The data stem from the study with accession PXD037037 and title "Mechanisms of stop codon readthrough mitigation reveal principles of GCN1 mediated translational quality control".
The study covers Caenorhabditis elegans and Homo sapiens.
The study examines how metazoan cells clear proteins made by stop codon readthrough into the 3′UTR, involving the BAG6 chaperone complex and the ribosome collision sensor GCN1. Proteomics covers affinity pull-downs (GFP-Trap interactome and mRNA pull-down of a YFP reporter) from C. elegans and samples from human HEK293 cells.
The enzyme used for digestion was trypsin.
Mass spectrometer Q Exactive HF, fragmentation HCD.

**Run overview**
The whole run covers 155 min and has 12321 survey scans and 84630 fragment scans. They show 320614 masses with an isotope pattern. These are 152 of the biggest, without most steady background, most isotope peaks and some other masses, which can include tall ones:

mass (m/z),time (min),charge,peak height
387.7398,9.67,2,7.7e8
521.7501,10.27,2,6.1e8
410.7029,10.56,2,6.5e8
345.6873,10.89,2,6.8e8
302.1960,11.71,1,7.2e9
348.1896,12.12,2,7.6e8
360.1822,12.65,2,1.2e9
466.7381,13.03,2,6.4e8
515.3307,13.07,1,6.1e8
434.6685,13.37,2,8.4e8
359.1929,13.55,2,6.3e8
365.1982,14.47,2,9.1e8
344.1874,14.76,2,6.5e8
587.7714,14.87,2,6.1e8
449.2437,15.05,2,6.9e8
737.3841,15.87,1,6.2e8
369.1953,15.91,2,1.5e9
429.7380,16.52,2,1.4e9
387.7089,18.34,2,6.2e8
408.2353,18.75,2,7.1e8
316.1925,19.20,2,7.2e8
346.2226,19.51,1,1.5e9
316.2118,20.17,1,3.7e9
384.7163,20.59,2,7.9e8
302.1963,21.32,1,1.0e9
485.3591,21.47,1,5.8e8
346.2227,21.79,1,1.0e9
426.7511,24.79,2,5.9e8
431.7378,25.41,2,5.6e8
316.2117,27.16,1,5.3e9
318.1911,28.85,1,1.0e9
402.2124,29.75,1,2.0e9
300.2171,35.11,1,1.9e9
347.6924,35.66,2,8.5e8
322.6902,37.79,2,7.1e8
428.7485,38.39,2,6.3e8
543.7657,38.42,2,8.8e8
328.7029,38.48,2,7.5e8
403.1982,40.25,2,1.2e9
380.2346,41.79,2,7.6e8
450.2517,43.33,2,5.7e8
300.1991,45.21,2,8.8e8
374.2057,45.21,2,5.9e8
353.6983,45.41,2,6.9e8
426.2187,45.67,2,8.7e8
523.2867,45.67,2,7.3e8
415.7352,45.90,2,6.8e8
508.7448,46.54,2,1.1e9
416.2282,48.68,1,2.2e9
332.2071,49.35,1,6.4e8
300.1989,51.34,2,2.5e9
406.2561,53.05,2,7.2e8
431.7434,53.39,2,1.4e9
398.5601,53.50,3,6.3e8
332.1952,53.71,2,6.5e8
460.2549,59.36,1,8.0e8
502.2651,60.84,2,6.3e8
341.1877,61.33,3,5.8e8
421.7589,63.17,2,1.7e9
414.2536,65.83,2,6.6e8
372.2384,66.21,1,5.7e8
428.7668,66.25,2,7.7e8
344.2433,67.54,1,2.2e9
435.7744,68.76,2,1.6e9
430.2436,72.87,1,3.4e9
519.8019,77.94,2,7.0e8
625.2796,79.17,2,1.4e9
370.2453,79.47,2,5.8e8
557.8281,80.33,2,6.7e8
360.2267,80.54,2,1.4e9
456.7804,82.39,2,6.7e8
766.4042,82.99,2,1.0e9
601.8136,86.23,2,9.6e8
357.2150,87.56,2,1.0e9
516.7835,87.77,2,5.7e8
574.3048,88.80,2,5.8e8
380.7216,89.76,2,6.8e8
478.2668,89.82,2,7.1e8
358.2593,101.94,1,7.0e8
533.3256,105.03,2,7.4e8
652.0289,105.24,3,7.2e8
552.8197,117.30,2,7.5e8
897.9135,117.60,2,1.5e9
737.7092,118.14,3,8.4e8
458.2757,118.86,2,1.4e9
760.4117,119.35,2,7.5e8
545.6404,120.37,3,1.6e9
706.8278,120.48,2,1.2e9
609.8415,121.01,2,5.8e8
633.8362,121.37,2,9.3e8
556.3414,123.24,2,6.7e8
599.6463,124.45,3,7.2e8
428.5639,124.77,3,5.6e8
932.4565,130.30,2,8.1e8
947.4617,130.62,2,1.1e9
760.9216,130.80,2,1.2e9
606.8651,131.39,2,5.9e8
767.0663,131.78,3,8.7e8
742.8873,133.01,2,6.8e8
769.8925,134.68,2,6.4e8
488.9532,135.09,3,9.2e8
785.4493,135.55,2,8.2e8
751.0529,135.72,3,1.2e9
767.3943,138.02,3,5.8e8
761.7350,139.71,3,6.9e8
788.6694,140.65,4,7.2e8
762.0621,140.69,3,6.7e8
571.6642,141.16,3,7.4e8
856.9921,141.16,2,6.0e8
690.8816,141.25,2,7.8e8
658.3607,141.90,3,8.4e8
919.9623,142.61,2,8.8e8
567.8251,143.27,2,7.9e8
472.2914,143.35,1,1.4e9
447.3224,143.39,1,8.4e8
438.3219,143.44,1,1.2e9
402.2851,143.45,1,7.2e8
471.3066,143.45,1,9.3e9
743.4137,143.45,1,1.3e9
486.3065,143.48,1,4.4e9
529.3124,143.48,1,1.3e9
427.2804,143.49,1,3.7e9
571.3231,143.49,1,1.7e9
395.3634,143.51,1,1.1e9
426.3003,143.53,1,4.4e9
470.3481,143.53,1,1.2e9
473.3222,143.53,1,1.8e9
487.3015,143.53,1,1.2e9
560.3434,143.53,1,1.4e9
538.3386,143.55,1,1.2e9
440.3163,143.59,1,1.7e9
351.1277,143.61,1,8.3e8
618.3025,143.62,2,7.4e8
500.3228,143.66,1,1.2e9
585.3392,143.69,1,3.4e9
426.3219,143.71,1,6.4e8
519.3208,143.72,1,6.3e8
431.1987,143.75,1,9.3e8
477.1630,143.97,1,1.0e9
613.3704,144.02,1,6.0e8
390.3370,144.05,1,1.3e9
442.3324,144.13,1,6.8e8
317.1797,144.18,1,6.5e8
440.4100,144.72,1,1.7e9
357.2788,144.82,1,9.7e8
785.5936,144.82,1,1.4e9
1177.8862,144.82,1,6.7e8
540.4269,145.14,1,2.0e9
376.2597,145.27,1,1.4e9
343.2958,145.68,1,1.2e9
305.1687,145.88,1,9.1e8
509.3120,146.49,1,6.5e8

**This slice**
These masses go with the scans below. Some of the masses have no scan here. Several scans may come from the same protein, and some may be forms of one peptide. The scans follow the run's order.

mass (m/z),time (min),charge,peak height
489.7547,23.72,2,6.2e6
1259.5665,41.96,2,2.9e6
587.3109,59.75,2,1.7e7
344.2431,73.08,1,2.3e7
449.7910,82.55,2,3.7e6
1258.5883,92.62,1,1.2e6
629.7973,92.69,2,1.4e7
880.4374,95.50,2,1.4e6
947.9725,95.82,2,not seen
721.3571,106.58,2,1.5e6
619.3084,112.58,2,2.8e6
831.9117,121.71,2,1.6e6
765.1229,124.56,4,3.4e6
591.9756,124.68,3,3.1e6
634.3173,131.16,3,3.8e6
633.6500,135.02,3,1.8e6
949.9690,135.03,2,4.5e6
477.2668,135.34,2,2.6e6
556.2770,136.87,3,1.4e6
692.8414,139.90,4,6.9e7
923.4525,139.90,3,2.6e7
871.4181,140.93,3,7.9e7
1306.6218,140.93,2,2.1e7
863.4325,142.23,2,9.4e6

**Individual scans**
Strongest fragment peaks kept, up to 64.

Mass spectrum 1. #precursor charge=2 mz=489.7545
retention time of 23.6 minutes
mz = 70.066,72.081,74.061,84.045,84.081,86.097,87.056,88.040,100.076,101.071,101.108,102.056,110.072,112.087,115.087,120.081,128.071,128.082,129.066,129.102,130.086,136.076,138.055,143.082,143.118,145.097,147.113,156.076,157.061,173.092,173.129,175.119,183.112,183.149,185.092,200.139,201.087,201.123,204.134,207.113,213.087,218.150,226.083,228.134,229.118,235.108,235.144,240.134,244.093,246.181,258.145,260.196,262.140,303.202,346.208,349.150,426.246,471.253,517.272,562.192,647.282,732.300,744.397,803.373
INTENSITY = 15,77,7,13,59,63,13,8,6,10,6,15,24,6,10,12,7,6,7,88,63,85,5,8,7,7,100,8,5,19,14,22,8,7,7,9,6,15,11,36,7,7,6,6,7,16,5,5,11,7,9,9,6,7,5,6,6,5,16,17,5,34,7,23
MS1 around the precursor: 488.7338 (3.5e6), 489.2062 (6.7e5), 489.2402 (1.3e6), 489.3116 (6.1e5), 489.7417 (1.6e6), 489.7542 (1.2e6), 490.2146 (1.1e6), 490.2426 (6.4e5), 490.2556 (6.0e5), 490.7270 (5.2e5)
Proposed peptide: YANIGNAQK (confidence 99%)
Peak identities:
147.113  y(1)
129.102  y(1)-18
136.076  imm(Y)
86.097  imm(L/I)
130.086  y(1)-17
84.081  imm(K-17)
207.113  a(2)
517.272  y(5)
235.108  b(2)
87.056  imm(N)
84.045  imm(Q-17)
101.071  imm(Q)
258.145  y(2)-17
744.397  y(7)
349.150  b(3)
101.108  imm(K)
346.208  y(3)

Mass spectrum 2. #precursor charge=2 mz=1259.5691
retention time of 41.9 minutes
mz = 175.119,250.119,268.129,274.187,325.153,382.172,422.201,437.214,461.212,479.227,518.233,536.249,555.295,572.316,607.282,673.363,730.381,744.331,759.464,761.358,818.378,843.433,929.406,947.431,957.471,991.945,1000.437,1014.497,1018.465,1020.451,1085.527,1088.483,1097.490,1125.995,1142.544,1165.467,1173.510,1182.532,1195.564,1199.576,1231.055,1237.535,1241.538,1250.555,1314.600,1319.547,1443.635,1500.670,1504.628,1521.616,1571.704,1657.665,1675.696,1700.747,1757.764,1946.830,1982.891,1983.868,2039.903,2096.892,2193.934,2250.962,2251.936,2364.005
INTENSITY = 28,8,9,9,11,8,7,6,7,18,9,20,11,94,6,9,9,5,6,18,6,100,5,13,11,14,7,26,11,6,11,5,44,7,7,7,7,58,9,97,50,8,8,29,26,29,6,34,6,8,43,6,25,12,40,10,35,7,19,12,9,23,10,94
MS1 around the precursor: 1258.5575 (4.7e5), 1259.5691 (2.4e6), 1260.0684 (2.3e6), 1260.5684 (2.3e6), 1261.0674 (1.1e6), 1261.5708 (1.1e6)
Proposed peptide: GPP(ox)GPGGPQGEAGEDGGAGNP(ox)GTP(ox)GQVR (confidence 75%)
Peak identities:
843.433  y(8)
1199.576  y(13)
572.316  y(5)
1182.532  y(26)^2+
1231.055  y(27)^2+
1097.490  y(24)^2+
1571.704  y(17)
1757.764  y(19)
1982.891  y(21)
1500.670  y(16)
1319.547  b(15)
1250.555  prec-18^2+
175.119  y(1)
1014.497  y(10)
1314.600  y(14)
1675.696  b(20)
536.249  b(7)
2039.903  y(22)
479.227  b(6)
761.358  b(9)
991.945  y(21)^2+
947.431  b(11)
1700.747  y(18)
2096.892  y(23)
325.153  b(4)
555.295  y(5)-17
957.471  y(9)
1085.527  y(11)
1018.465  b(12)
1946.830  b(23)
730.381  y(7)
518.233  b(7)-18
268.129  b(3)
673.363  y(6)
274.187  y(2)
250.119  b(3)-18
382.172  int(P(ox)GPGG)
1142.544  y(12)
461.212  b(6)-18
1173.510  y(26)-18^2+
422.201  b(5)
1125.995  y(25)^2+
1000.437  b(12)-18
818.378  b(10)
437.214  int(PGGPQ)
1657.665  b(20)-18
1020.451  y(22)^2+
1504.628  b(18)
1443.635  y(15)
929.406  b(11)-18
1088.483  y(24)-18^2+
744.331  b(9)-17

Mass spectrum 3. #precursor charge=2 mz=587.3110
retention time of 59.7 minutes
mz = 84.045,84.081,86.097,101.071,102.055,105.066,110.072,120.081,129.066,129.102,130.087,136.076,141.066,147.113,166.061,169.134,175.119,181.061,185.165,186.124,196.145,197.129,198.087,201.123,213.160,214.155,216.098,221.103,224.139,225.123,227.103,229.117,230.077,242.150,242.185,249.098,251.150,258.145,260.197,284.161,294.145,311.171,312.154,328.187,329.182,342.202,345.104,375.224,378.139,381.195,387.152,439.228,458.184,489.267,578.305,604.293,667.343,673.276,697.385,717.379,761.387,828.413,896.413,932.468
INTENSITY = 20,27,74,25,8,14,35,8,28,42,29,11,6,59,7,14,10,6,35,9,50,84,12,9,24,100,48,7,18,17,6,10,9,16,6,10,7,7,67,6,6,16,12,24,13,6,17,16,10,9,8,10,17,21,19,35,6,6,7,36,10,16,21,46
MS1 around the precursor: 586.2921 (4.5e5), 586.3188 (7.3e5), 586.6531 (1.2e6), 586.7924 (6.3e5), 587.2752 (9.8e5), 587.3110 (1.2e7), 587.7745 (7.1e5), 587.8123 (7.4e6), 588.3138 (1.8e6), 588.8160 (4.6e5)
Proposed peptide: QISQIDNDLK (confidence 99%)
Peak identities:
214.155  a(2)
86.097  imm(L/I)
260.197  y(2)
147.113  y(1)
216.098  int(SQ)
932.468  y(8)
129.102  y(1)-18
717.379  y(6)
604.293  y(5)
130.087  y(1)-17
84.081  imm(K-17)
101.071  a(1)
489.267  y(4)
896.413  b(8)-18
84.045  imm(Q-17)
578.305  prec-18^2+
224.139  b(2)-18
345.104  int(DND)
225.123  b(2)-17
311.171  b(3)-18
242.150  b(2)
375.224  y(3)
828.413  y(7)-17
329.182  b(3)
312.154  b(3)-17
198.087  int(SQ-18)
439.228  b(4)-18
229.117  int(ID)
201.123  int(IS)
230.077  int(DN)
667.343  b(6)-18
242.185  y(2)-18

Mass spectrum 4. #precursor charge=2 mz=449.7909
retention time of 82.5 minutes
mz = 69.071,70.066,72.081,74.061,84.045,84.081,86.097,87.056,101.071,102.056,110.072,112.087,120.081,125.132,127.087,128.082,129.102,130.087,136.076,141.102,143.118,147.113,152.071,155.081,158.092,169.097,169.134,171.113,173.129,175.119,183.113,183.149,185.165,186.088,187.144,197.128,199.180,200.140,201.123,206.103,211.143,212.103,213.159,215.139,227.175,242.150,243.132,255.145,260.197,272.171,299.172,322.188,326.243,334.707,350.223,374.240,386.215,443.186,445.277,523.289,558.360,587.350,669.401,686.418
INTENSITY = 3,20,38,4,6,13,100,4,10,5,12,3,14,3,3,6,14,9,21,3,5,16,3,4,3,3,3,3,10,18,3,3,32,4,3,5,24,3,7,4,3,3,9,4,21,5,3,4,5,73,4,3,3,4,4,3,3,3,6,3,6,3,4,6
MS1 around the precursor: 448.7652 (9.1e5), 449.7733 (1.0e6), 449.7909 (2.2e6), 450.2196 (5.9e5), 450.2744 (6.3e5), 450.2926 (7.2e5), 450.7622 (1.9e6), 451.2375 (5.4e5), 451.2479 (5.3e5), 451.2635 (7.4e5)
Proposed peptide: VLQLANIK (confidence 98%)
Peak identities:
86.097  imm(L/I)
72.081  imm(V)
185.165  a(2)
147.113  y(1)
129.102  y(1)-18
84.081  imm(K-17)
101.071  imm(Q)
213.159  b(2)
130.087  y(1)-17
84.045  imm(Q-17)
558.360  y(5)
686.418  y(6)
445.277  y(4)
260.197  y(2)
87.056  imm(N)
299.172  int(LAN)
374.240  y(3)

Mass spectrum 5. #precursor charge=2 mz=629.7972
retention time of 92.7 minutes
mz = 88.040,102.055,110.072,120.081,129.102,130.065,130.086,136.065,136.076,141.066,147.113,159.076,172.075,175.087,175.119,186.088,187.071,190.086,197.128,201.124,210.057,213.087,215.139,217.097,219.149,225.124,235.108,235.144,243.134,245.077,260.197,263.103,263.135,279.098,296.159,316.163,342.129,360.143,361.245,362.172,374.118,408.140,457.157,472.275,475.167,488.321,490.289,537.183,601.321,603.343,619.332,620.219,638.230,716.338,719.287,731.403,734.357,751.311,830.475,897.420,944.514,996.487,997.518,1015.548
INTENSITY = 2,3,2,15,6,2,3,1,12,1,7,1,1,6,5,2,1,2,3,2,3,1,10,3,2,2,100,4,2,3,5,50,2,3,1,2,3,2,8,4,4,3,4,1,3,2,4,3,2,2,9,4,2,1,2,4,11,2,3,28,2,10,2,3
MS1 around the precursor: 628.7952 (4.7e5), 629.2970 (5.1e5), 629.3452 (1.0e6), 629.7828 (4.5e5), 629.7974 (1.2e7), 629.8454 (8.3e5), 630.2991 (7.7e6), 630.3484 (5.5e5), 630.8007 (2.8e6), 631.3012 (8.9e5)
Proposed peptide: DFVYDEETLK (confidence 99%)
Peak identities:
235.108  a(2)
263.103  b(2)
897.420  y(7)
120.081  imm(F)
136.076  imm(Y)
734.357  y(6)
996.487  y(8)
215.139  int(TL)
619.332  y(5)
361.245  y(3)
147.113  y(1)
129.102  y(1)-18
260.197  y(2)
490.289  y(4)
362.172  b(3)
374.118  int(DEE)
475.167  int(DEET)
130.086  y(1)-17
408.140  int(YDE)
245.077  int(DE)
279.098  int(YD)
537.183  int(YDEE)
102.055  imm(E)
197.128  int(TL-18)
342.129  int(EET-18)
88.040  a(1)
360.143  int(EET)
601.321  y(5)-18
472.275  y(4)-18

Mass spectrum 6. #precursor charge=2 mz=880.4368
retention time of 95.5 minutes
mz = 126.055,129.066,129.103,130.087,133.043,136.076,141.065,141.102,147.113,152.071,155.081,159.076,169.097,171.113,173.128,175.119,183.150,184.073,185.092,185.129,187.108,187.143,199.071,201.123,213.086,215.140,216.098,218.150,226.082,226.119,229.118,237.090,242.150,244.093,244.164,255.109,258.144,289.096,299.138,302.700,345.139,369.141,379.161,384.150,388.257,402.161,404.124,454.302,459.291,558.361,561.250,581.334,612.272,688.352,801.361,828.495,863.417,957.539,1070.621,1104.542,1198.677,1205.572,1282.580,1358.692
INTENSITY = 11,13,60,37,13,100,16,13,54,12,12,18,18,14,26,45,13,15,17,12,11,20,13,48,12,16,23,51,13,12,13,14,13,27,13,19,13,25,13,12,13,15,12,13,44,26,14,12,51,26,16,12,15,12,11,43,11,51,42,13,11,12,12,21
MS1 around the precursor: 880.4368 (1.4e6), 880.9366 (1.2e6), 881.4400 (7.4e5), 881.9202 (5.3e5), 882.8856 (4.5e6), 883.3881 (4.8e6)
Proposed peptide: GTNEC(cam)QIEGNVVAGIAK (confidence 99%)
Peak identities:
129.103  y(1)-18
147.113  y(1)
218.150  y(2)
957.539  y(10)
459.291  y(5)
201.123  y(2)-17
388.257  y(4)
828.495  y(9)
1070.621  y(11)
130.087  y(1)-17
244.093  int(NE)
558.361  y(6)
402.161  b(4)
289.096  int(C(cam)Q)
216.098  int(TN)
255.109  b(3)-18
159.076  b(2)
141.065  b(2)-18
404.124  int(NEC(cam))
171.113  int(VA)
384.150  b(4)-18
129.066  int(AG)
133.043  imm(C(cam))
345.139  int(TNE)
242.150  int(QI)
226.082  int(NE-18)
185.129  int(IA)
1198.677  y(12)

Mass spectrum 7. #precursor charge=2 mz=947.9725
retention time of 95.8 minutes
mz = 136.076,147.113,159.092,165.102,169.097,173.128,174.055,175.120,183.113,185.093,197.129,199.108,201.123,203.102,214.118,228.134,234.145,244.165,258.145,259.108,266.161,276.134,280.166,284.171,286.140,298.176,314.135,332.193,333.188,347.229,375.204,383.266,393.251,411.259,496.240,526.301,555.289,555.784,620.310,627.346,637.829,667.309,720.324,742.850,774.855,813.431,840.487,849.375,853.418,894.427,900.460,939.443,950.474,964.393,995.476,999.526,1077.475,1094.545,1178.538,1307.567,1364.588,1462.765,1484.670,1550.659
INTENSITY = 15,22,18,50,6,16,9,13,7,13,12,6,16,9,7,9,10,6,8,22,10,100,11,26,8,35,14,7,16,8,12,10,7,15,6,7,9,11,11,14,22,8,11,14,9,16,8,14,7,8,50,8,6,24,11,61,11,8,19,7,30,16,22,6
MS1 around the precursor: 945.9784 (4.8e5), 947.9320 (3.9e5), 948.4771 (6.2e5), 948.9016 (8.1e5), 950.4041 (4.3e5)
Proposed peptide: TTETPASLVTVQGNYGEK (confidence 90%)
Peak identities:
900.460  b(9)
147.113  y(1)
1462.765  y(14)
136.076  imm(Y)
314.135  b(3)-18
185.093  b(2)-18
995.476  y(9)
203.102  b(2)
667.309  y(6)
258.145  y(2)-18
894.427  y(8)
1094.545  y(10)
496.240  y(4)
Probable co-eluting peptide: SLGSWGETIDESNADSAR [z=2] - y(1) 175.120, b(2) 201.123, y(3) 333.188, y(7) 720.324, y(9) 964.393, y(10) 1077.475, y(12) 1307.567, y(13) 1364.588

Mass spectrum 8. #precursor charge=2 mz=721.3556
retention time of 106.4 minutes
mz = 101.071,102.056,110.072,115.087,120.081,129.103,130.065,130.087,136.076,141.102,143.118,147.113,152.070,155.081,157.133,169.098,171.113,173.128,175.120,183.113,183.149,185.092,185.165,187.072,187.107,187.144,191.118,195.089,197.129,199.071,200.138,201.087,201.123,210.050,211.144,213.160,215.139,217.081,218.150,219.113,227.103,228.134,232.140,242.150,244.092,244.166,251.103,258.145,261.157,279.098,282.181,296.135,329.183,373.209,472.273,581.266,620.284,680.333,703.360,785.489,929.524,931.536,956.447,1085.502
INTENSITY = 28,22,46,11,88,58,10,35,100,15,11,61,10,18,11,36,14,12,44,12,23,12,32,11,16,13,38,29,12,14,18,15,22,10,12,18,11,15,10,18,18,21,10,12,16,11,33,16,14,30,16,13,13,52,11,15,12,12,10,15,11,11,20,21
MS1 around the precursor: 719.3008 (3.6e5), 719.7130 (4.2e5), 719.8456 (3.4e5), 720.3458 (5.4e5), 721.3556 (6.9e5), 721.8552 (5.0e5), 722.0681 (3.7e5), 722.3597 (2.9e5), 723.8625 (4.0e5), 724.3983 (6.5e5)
Proposed peptide: AFYDM(ox)VVQVPEK (confidence 90%)
Peak identities:
136.076  imm(Y)
120.081  imm(F)
147.113  y(1)
129.103  y(1)-18
373.209  y(3)
191.118  a(2)
130.087  y(1)-17
101.071  imm(Q)
102.056  imm(E)
219.113  b(2)
258.145  y(2)-18
472.273  y(4)

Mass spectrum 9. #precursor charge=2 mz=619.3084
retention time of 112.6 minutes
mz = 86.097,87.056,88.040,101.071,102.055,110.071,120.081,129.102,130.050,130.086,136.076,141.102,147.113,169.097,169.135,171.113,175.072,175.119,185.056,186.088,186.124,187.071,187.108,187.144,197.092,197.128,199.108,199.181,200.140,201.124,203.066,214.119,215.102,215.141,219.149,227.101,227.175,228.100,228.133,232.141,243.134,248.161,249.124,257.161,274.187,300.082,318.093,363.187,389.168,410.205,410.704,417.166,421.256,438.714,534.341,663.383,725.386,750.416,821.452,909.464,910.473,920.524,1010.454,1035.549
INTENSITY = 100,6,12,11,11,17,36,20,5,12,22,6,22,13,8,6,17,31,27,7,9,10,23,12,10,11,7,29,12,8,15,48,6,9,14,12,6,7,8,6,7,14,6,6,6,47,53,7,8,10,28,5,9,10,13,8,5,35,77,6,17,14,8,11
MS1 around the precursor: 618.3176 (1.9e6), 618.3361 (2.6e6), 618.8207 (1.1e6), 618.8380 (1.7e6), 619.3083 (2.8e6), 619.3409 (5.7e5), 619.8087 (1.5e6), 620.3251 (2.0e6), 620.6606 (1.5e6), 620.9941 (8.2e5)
Proposed peptide: DSDVASELFVR (confidence 99%)
Peak identities:
86.097  imm(L/I)
821.452  y(7)
318.093  b(3)
300.082  b(3)-18
120.081  imm(F)
750.416  y(6)
175.119  y(1)
185.056  b(2)-18
187.108  int(DV-28)
175.072  a(2)
203.066  b(2)
920.524  y(8)
534.341  y(4)
88.040  a(1)
102.055  imm(E)
1035.549  y(9)
421.256  y(3)
215.141  int(EL-28)
389.168  a(4)
663.383  y(5)
243.134  int(EL)
274.187  y(2)
171.113  int(VA)
257.161  y(2)-17
215.102  int(DV)
417.166  b(4)

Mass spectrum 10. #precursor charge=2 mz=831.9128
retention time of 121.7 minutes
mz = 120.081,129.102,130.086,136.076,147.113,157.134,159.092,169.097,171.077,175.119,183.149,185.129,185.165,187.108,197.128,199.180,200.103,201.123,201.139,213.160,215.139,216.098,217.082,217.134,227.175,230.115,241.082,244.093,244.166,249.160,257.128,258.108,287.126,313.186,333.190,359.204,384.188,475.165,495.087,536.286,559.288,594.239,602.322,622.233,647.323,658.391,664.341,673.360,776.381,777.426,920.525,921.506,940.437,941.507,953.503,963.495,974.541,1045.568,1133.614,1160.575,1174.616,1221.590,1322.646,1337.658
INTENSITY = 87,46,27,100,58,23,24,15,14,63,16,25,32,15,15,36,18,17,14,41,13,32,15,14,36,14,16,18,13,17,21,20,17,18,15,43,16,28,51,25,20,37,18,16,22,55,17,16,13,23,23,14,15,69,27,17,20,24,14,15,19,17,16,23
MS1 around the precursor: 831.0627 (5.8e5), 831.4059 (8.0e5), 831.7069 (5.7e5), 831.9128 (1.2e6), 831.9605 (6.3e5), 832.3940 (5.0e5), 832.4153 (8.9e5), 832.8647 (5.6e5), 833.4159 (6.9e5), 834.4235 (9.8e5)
Proposed peptide: LAQEEEWLQNFQK (confidence 99%)
Peak identities:
120.081  imm(F)
147.113  y(1)
129.102  y(1)-18
130.086  y(1)-17
185.129  b(2)
536.286  y(4)
159.092  imm(W)
777.426  y(6)
157.134  a(2)
313.186  b(3)
664.341  y(5)
1221.590  y(9)

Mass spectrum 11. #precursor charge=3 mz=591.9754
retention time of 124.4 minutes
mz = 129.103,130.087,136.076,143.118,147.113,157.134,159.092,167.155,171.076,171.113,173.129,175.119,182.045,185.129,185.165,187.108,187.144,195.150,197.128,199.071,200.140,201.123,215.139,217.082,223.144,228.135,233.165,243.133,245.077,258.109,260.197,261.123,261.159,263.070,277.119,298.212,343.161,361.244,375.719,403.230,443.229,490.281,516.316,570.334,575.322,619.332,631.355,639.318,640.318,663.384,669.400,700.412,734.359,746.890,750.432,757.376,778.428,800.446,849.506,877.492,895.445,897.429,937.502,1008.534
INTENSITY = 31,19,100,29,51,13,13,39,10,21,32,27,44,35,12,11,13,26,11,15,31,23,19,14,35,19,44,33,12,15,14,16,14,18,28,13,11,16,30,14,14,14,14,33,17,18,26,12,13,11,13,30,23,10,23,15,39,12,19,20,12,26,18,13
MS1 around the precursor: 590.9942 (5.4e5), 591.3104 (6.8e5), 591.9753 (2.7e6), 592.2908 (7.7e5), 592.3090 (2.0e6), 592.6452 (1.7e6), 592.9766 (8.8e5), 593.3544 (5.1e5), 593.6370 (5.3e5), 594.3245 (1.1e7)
Compared with scan 5, this peptide measures about 515.32 Da heavier. Shared peaks include scan 5's y(1), y(2), y(3), y(4), y(5), y(6) and y(7). Shifted by that mass: that scan's b(2) to 778.428 (b(6) here), b(3) to 877.492 (b(7) here).
Proposed peptide: FIVRDFVYDEETLK (confidence 99%)
Peak identities:
136.076  imm(Y)
147.113  y(1)
233.165  a(2)
778.428  b(6)
129.103  y(1)-18
897.429  y(7)
631.355  b(5)
734.359  y(6)
750.432  a(6)
877.492  b(7)
130.087  y(1)-17
619.332  y(5)
361.244  y(3)
757.376  y(12)^2+
260.197  y(2)
261.159  b(2)
490.281  y(4)
Probable co-eluting peptide: DM(ox)EPYLAHMVPGLQR [z=3] - y(1) 175.119, b(2) 263.070, y(5) 570.334, y(6) 669.400, y(7) 800.446, y(8) 937.502, y(9) 1008.534

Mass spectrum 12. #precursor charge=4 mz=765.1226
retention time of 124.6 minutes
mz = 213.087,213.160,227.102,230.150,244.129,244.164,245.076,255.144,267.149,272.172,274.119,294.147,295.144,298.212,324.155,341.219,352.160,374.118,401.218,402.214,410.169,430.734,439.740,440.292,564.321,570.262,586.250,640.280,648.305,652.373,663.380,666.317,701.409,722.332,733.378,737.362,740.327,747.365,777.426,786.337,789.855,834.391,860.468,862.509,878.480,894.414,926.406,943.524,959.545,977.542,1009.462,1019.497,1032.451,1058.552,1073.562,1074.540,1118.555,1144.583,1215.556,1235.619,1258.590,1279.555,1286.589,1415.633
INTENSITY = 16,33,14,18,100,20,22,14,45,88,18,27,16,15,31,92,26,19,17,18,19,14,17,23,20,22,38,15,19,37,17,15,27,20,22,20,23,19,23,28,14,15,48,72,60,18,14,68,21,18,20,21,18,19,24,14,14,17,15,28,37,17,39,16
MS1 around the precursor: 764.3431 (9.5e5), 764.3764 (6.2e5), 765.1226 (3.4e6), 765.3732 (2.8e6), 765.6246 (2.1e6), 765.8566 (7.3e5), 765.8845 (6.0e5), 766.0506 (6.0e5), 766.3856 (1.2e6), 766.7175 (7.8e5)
Proposed peptide: VLVDHVNTVQTSWVAEHNEISEFEM(ox)K (confidence 99%)
Peak identities:
878.480  b(8)
860.468  b(8)-18
213.160  b(2)
1235.619  b(22)-18^2+
786.337  y(6)
294.147  y(2)
352.160  int(VDH)
777.426  b(7)
740.327  y(12)^2+
570.262  y(4)
959.545  b(9)-18
722.332  y(6)-64
564.321  b(5)
230.150  y(2)-64
894.414  y(15)-64^2+
1032.451  y(17)-17^2+
977.542  b(9)
663.380  b(6)
439.740  b(8)^2+
1279.555  y(10)
1215.556  y(10)-64
640.280  y(10)^2+
789.855  y(13)^2+
430.734  b(8)-18^2+
926.406  y(15)^2+

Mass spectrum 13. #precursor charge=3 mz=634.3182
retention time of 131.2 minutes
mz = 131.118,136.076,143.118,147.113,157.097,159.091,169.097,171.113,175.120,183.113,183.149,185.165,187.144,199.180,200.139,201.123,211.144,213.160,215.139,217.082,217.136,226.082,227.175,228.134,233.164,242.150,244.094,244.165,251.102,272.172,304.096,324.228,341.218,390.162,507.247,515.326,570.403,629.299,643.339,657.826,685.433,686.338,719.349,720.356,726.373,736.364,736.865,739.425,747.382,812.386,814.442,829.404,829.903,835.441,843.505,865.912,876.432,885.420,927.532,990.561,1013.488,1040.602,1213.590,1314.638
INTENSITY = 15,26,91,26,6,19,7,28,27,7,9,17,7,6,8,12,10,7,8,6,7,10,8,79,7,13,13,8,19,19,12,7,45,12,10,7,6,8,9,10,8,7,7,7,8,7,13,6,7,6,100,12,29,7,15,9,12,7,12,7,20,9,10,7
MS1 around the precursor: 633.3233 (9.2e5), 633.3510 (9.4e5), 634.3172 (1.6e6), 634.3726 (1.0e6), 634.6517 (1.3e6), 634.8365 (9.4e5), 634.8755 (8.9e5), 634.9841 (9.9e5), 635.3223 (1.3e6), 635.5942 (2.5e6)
Proposed peptide: AVGDMLTSIHELTEQEK (confidence 99%)
Peak identities:
143.118  a(2)
228.134  b(3)
171.113  b(2)
147.113  y(1)
1013.488  y(8)
304.096  int(GDM)
876.432  y(7)
657.826  y(11)^2+
507.247  y(8)^2+
1213.590  y(10)
865.912  y(15)^2+
200.139  a(3)
1314.638  y(11)
747.382  y(6)

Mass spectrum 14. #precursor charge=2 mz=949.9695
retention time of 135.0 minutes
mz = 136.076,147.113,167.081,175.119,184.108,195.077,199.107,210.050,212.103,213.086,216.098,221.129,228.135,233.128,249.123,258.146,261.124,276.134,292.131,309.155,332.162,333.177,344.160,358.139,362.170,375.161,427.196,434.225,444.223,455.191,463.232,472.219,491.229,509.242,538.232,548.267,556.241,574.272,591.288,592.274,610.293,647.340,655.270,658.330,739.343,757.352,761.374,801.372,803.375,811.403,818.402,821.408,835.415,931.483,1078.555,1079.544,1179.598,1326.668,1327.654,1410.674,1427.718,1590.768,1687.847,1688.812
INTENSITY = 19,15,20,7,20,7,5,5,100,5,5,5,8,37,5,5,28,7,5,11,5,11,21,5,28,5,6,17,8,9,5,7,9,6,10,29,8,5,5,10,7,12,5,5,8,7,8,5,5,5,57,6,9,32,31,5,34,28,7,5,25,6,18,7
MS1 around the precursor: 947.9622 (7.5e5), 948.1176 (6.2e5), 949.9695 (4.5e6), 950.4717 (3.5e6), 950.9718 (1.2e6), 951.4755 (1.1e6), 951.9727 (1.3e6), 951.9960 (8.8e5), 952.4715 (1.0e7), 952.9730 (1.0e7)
Proposed peptide: PNPYTFTFIGNVNTGEK (confidence 98%)
Peak identities:
212.103  b(2)
818.402  y(8)
233.128  int(PY-28)
1179.598  y(11)
931.483  y(9)
1078.555  y(10)
548.267  y(5)
1326.668  y(12)
362.170  int(PYT)
261.124  int(PY)
1427.718  y(13)
344.160  int(PYT-18)
184.108  a(2)
136.076  imm(Y)
1687.847  y(15)
434.225  y(4)
147.113  y(1)
647.340  y(6)
333.177  y(3)
309.155  b(3)
455.191  b(4)-17
835.415  y(15)-18^2+
556.241  b(5)-17
761.374  y(7)
444.223  a(4)
195.077  b(2)-17
472.219  b(4)
757.352  int(PYTFTF)
509.242  int(PYTF)
1590.768  y(14)
216.098  int(NT)
801.372  y(8)-17
258.146  y(2)-18
292.131  b(3)-17
249.123  int(TF)
221.129  int(TF-28)
803.375  b(7)-18

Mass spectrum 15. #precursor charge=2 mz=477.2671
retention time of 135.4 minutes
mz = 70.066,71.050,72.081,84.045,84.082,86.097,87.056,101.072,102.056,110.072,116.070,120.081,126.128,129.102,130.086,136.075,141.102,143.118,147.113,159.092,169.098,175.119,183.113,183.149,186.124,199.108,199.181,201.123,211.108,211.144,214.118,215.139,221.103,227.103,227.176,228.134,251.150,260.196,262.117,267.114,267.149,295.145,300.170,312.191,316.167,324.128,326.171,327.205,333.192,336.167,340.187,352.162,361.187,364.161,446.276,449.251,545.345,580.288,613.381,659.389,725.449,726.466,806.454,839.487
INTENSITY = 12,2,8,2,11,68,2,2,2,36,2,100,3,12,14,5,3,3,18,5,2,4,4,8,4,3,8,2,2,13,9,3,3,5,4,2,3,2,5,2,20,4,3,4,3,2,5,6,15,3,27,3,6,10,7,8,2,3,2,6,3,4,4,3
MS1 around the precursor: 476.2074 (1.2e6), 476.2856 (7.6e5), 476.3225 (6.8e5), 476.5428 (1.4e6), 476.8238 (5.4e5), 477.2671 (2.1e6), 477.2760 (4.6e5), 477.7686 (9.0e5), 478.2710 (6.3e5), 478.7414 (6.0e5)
Proposed peptide: FFNVLWK (confidence 99%)
Peak identities:
120.081  imm(F)
86.097  imm(L/I)
267.149  a(2)
147.113  y(1)
333.192  y(2)
130.086  y(1)-17
129.102  y(1)-18
84.082  imm(K-17)
214.118  int(NV)
72.081  imm(V)
446.276  y(3)
361.187  int(FNV)
327.205  int(NVL)
659.389  y(5)
159.092  imm(W)
262.117  int(FN)
186.124  int(NV-28)
295.145  b(2)
806.454  y(6)
316.167  y(2)-17
300.170  int(LW)
545.345  y(4)
87.056  imm(N)

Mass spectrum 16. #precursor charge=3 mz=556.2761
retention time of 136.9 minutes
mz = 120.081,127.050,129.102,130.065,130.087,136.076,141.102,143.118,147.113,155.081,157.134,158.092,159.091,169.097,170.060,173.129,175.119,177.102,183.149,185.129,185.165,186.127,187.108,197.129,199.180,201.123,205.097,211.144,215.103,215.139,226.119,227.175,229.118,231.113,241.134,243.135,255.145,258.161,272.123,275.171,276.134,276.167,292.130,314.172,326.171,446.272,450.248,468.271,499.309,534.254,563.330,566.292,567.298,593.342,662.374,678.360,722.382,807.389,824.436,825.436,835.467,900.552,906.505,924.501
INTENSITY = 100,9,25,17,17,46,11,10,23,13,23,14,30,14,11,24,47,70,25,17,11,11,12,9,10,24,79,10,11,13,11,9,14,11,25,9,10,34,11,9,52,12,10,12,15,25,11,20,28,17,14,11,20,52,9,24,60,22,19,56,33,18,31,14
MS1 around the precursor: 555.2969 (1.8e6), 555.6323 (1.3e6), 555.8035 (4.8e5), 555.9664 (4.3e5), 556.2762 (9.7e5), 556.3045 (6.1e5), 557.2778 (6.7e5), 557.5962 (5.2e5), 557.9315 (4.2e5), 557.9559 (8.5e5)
Proposed peptide: ISDWTGESIDLQFR (confidence 90%)
Peak identities:
120.081  imm(F)
175.119  y(1)
159.091  imm(W)
201.123  b(2)
173.129  a(2)
678.360  y(5)
563.330  y(4)
158.092  y(1)-17
450.248  y(3)

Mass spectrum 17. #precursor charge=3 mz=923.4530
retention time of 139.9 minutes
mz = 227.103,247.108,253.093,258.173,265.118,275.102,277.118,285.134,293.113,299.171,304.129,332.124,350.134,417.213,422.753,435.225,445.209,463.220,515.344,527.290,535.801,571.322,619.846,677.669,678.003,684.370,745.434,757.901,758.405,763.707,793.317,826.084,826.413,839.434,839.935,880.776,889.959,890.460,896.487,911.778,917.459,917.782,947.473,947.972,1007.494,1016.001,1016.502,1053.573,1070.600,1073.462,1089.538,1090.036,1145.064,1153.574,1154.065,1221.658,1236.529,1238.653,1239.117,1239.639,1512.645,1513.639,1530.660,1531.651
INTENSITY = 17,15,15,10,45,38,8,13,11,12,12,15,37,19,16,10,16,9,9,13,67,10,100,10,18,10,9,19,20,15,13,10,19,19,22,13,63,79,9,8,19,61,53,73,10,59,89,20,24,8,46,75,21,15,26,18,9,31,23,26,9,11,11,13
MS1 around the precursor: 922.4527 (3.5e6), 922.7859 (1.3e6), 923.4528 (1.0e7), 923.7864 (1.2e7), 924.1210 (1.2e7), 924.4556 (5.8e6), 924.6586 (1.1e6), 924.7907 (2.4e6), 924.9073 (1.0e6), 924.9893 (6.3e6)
Proposed peptide: EYGLQFHDTYFEPAPEVTEALRR (confidence 99%)
Peak identities:
619.846  y(11)^2+
1016.502  y(17)^2+ iso1
890.460  y(15)^2+ iso1
1090.036  y(18)^2+ iso1
947.972  y(16)^2+ iso1
535.801  y(9)^2+
889.959  y(15)^2+
917.782  prec-17^3+
1016.001  y(17)^2+
947.473  y(16)^2+
1089.538  y(18)^2+
265.118  a(2)
275.102  b(2)-18
350.134  b(3)
1070.600  y(9)
839.935  y(14)^2+ iso1
1145.064  y(19)-17^2+
758.405  y(13)^2+ iso1
1053.573  y(9)-17
826.413  y(21)^3+ iso1
917.459  prec-18^3+
757.901  y(13)^2+
839.434  y(14)^2+
1221.658  y(11)-17
227.103  int(EP)
422.753  y(7)^2+
445.209  b(4)-18
253.093  int(HD)
332.124  b(3)-18
1153.574  y(19)^2+
1531.651  b(12) iso1
527.290  y(9)-17^2+
285.134  int(FH)
299.171  int(GLQ)
1513.639  b(12)-17
1530.660  b(12)
293.113  b(2)
1007.494  y(17)-17^2+
258.173  y(4)^2+
435.225  a(4)
684.370  y(12)^2+
826.084  y(21)^3+
571.322  y(10)^2+
745.434  y(6)
1236.529  b(10)-18
515.344  y(4)
463.220  b(4)
1512.645  b(12)-18
277.118  int(FE)
1073.462  b(9)-18

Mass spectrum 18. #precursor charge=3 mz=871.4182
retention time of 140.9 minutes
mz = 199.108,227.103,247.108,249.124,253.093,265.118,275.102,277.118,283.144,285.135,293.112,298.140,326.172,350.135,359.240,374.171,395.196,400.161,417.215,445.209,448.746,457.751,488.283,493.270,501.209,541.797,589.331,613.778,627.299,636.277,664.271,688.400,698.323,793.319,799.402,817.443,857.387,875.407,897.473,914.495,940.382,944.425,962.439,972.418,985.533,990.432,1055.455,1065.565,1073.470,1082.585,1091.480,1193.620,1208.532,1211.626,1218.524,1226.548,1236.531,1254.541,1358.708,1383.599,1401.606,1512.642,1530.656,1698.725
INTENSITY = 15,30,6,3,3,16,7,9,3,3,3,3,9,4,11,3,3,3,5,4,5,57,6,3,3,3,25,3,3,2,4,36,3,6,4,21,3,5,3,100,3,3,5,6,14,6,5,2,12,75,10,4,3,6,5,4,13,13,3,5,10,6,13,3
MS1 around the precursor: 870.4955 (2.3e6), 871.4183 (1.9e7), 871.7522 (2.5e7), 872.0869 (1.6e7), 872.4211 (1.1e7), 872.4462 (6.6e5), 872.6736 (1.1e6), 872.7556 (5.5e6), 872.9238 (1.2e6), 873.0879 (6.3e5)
Against scan 17, this peptide measures about 156.10 Da lighter. The peaks in common include that scan's b(2), b(3) and b(12). Moved by the same mass, divided by the ion's charge: that scan's y(4) to 359.240 (y(3) here), y(6) to 589.331 (y(5) here), y(9) to 914.495 (y(8) here), y(9)^2+ to 457.751 (y(8)^2+ here), y(10)^2+ to 493.270 (y(9)^2+ here).
Proposed peptide: EYGLQFHDTYFEPAPEVTEALR (confidence 99%)
Peak identities:
914.495  y(8)
1082.585  y(10)
457.751  y(8)^2+
688.400  y(6)
227.103  int(EP)
589.331  y(5)
817.443  y(7)
265.118  a(2)
199.108  int(EP-28)
985.533  y(9)
1254.541  b(10)
1236.531  b(10)-18
1530.656  b(12)
1073.470  b(9)-18
359.240  y(3)
1091.480  b(9)
1401.606  b(11)
326.172  int(PEV)
277.118  int(FE)
275.102  b(2)-18
488.283  y(4)
1211.626  y(11)
1512.642  b(12)-18
990.432  b(8)
972.418  b(8)-18
448.746  y(8)-18^2+
875.407  b(7)
1383.599  b(11)-18
962.439  a(8)
1193.620  y(11)-18
1226.548  a(10)
350.135  b(3)
445.209  b(4)-18
253.093  int(HD)
627.299  int(PEVTEA)
493.270  y(9)^2+
541.797  y(10)^2+
285.135  int(FH)
249.124  int(FE-28)
298.140  int(EPA)
1358.708  y(12)
400.161  int(FHD)
293.112  b(2)
374.171  int(FEP)
857.387  b(7)-18
897.473  y(8)-17
501.209  int(FHDT)
1065.565  y(10)-17

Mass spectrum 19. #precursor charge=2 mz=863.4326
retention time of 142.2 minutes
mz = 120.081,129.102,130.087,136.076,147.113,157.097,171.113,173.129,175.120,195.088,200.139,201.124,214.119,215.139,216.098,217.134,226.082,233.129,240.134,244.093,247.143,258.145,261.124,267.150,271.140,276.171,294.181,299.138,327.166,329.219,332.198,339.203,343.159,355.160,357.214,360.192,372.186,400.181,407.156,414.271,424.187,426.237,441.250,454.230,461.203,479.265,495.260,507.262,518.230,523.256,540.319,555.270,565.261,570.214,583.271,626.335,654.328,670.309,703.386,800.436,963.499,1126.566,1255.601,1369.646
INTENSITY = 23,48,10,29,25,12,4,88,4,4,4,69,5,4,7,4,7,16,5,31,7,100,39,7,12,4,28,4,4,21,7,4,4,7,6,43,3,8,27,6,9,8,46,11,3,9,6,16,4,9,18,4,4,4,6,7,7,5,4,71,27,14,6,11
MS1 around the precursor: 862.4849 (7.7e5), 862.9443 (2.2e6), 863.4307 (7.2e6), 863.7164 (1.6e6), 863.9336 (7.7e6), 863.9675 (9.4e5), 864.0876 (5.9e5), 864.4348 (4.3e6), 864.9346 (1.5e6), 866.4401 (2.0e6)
Proposed peptide: SLGVNEYYPYVFFK (confidence 99%)
Peak identities:
258.145  b(3)
173.129  a(2)
800.436  y(6)
201.124  b(2)
129.102  y(1)-18
441.250  y(3)
360.192  int(PYV)
261.124  int(YP)
244.093  int(NE)
136.076  imm(Y)
294.181  y(2)
963.499  y(7)
407.156  int(NEY)
147.113  y(1)
120.081  imm(F)
329.219  a(4)
540.319  y(4)
507.262  int(PYVF)
233.129  int(YP-28)
1126.566  y(8)
271.140  int(GVN)
157.097  int(GV)
454.230  b(5)-17
1369.646  y(10)
130.087  y(1)-17
424.187  int(YYP)
523.256  int(YPYV)
400.181  int(GVNE)
226.082  int(NE-18)
247.143  int(VF)
216.098  int(NE-28)
654.328  int(PYVFF)
1255.601  y(9)
357.214  b(4)
583.271  b(6)-17
214.119  int(VN)
240.134  b(3)-18
703.386  y(5)
339.203  b(4)-18
276.171  y(2)-18
555.270  y(8)-17^2+
343.159  int(VNE)
171.113  int(LG)

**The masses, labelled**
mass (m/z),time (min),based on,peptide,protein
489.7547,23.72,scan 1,YANIGNAQK,Ectonucleotide pyrophosphatase/phosphodiesterase family member 6 (Q22129)
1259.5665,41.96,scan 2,GPP(ox)GPGGPQGEAGEDGGAGNP(ox)GTP(ox)GQVR (uncertain),"col-20, if the peptide is right"
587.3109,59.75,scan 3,QISQIDNDLK,vha-11
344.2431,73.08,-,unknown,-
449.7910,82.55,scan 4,VLQLANIK,toe-1 (or a close relative)
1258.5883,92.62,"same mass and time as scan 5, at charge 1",DFVYDEETLK,vha-11
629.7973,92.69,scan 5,DFVYDEETLK,vha-11
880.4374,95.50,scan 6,GTNEC(cam)QIEGNVVAGIAK,cpr-3
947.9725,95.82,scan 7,TTETPASLVTVQGNYGEK,itx-1
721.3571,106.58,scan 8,AFYDM(ox)VVQVPEK,Ectonucleotide pyrophosphatase/phosphodiesterase family member 6 (Q22129)
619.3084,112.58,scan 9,DSDVASELFVR,cpr-3
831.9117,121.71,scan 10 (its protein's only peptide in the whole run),LAQEEEWLQNFQK,exoc-7 (rests on one peptide)
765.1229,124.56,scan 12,VLVDHVNTVQTSWVAEHNEISEFEM(ox)K,cpr-3
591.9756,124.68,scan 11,FIVRDFVYDEETLK,vha-11
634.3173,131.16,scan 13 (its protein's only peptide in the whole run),AVGDMLTSIHELTEQEK,cogc-6 (rests on one peptide)
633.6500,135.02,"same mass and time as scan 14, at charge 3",PNPYTFTFIGNVNTGEK,itx-1
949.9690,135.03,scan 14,PNPYTFTFIGNVNTGEK,itx-1
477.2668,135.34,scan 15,FFNVLWK,toe-1
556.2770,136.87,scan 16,ISDWTGESIDLQFR,itx-1
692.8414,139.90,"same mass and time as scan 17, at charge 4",EYGLQFHDTYFEPAPEVTEALRR,Cytochrome b-c1 complex subunit 7 (Q9N5E4)
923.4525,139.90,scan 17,EYGLQFHDTYFEPAPEVTEALRR,Cytochrome b-c1 complex subunit 7 (Q9N5E4)
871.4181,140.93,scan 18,EYGLQFHDTYFEPAPEVTEALR,Cytochrome b-c1 complex subunit 7 (Q9N5E4)
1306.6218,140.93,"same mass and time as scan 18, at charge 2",EYGLQFHDTYFEPAPEVTEALR,Cytochrome b-c1 complex subunit 7 (Q9N5E4)
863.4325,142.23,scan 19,SLGVNEYYPYVFFK,vha-11

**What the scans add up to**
- Scans 1 and 8: 2 peptides of Ectonucleotide pyrophosphatase/phosphodiesterase family member 6 (CELE_T03G6.3, Q22129). These scans cover residues 144-155 and 195-203 of its 465 residues.
- Scans 3, 5, 11 and 19: 4 peptides of V-type proton ATPase subunit C (vha-11, Q9XXU9). These scans cover residues 130-139, 248-261 and 363-376 of its 384 residues.
- Scans 4 and 15: 2 peptides of HEAT repeat-containing protein 1 homolog (toe-1, Q23495). These scans cover residues 349-355 and 1044-1051 of its 1650 residues. 1 of the peptides could also come from a close relative.
- Scans 6, 9 and 12: 3 peptides of Cathepsin B-like cysteine proteinase 3 (cpr-3, P43507). These scans cover residues 34-59, 74-84 and 321-337 of its 370 residues.
- Scans 7, 14 and 16: 3 peptides of InTestinal NeureXin-like (itx-1, O45000). These scans cover residues 716-747 and 1046-1062 of its 1645 residues.
- Scans 17 and 18: 2 peptides of Cytochrome b-c1 complex subunit 7 (CELE_T02H6.11, Q9N5E4). These scans cover residues 35-57 of its 130 residues.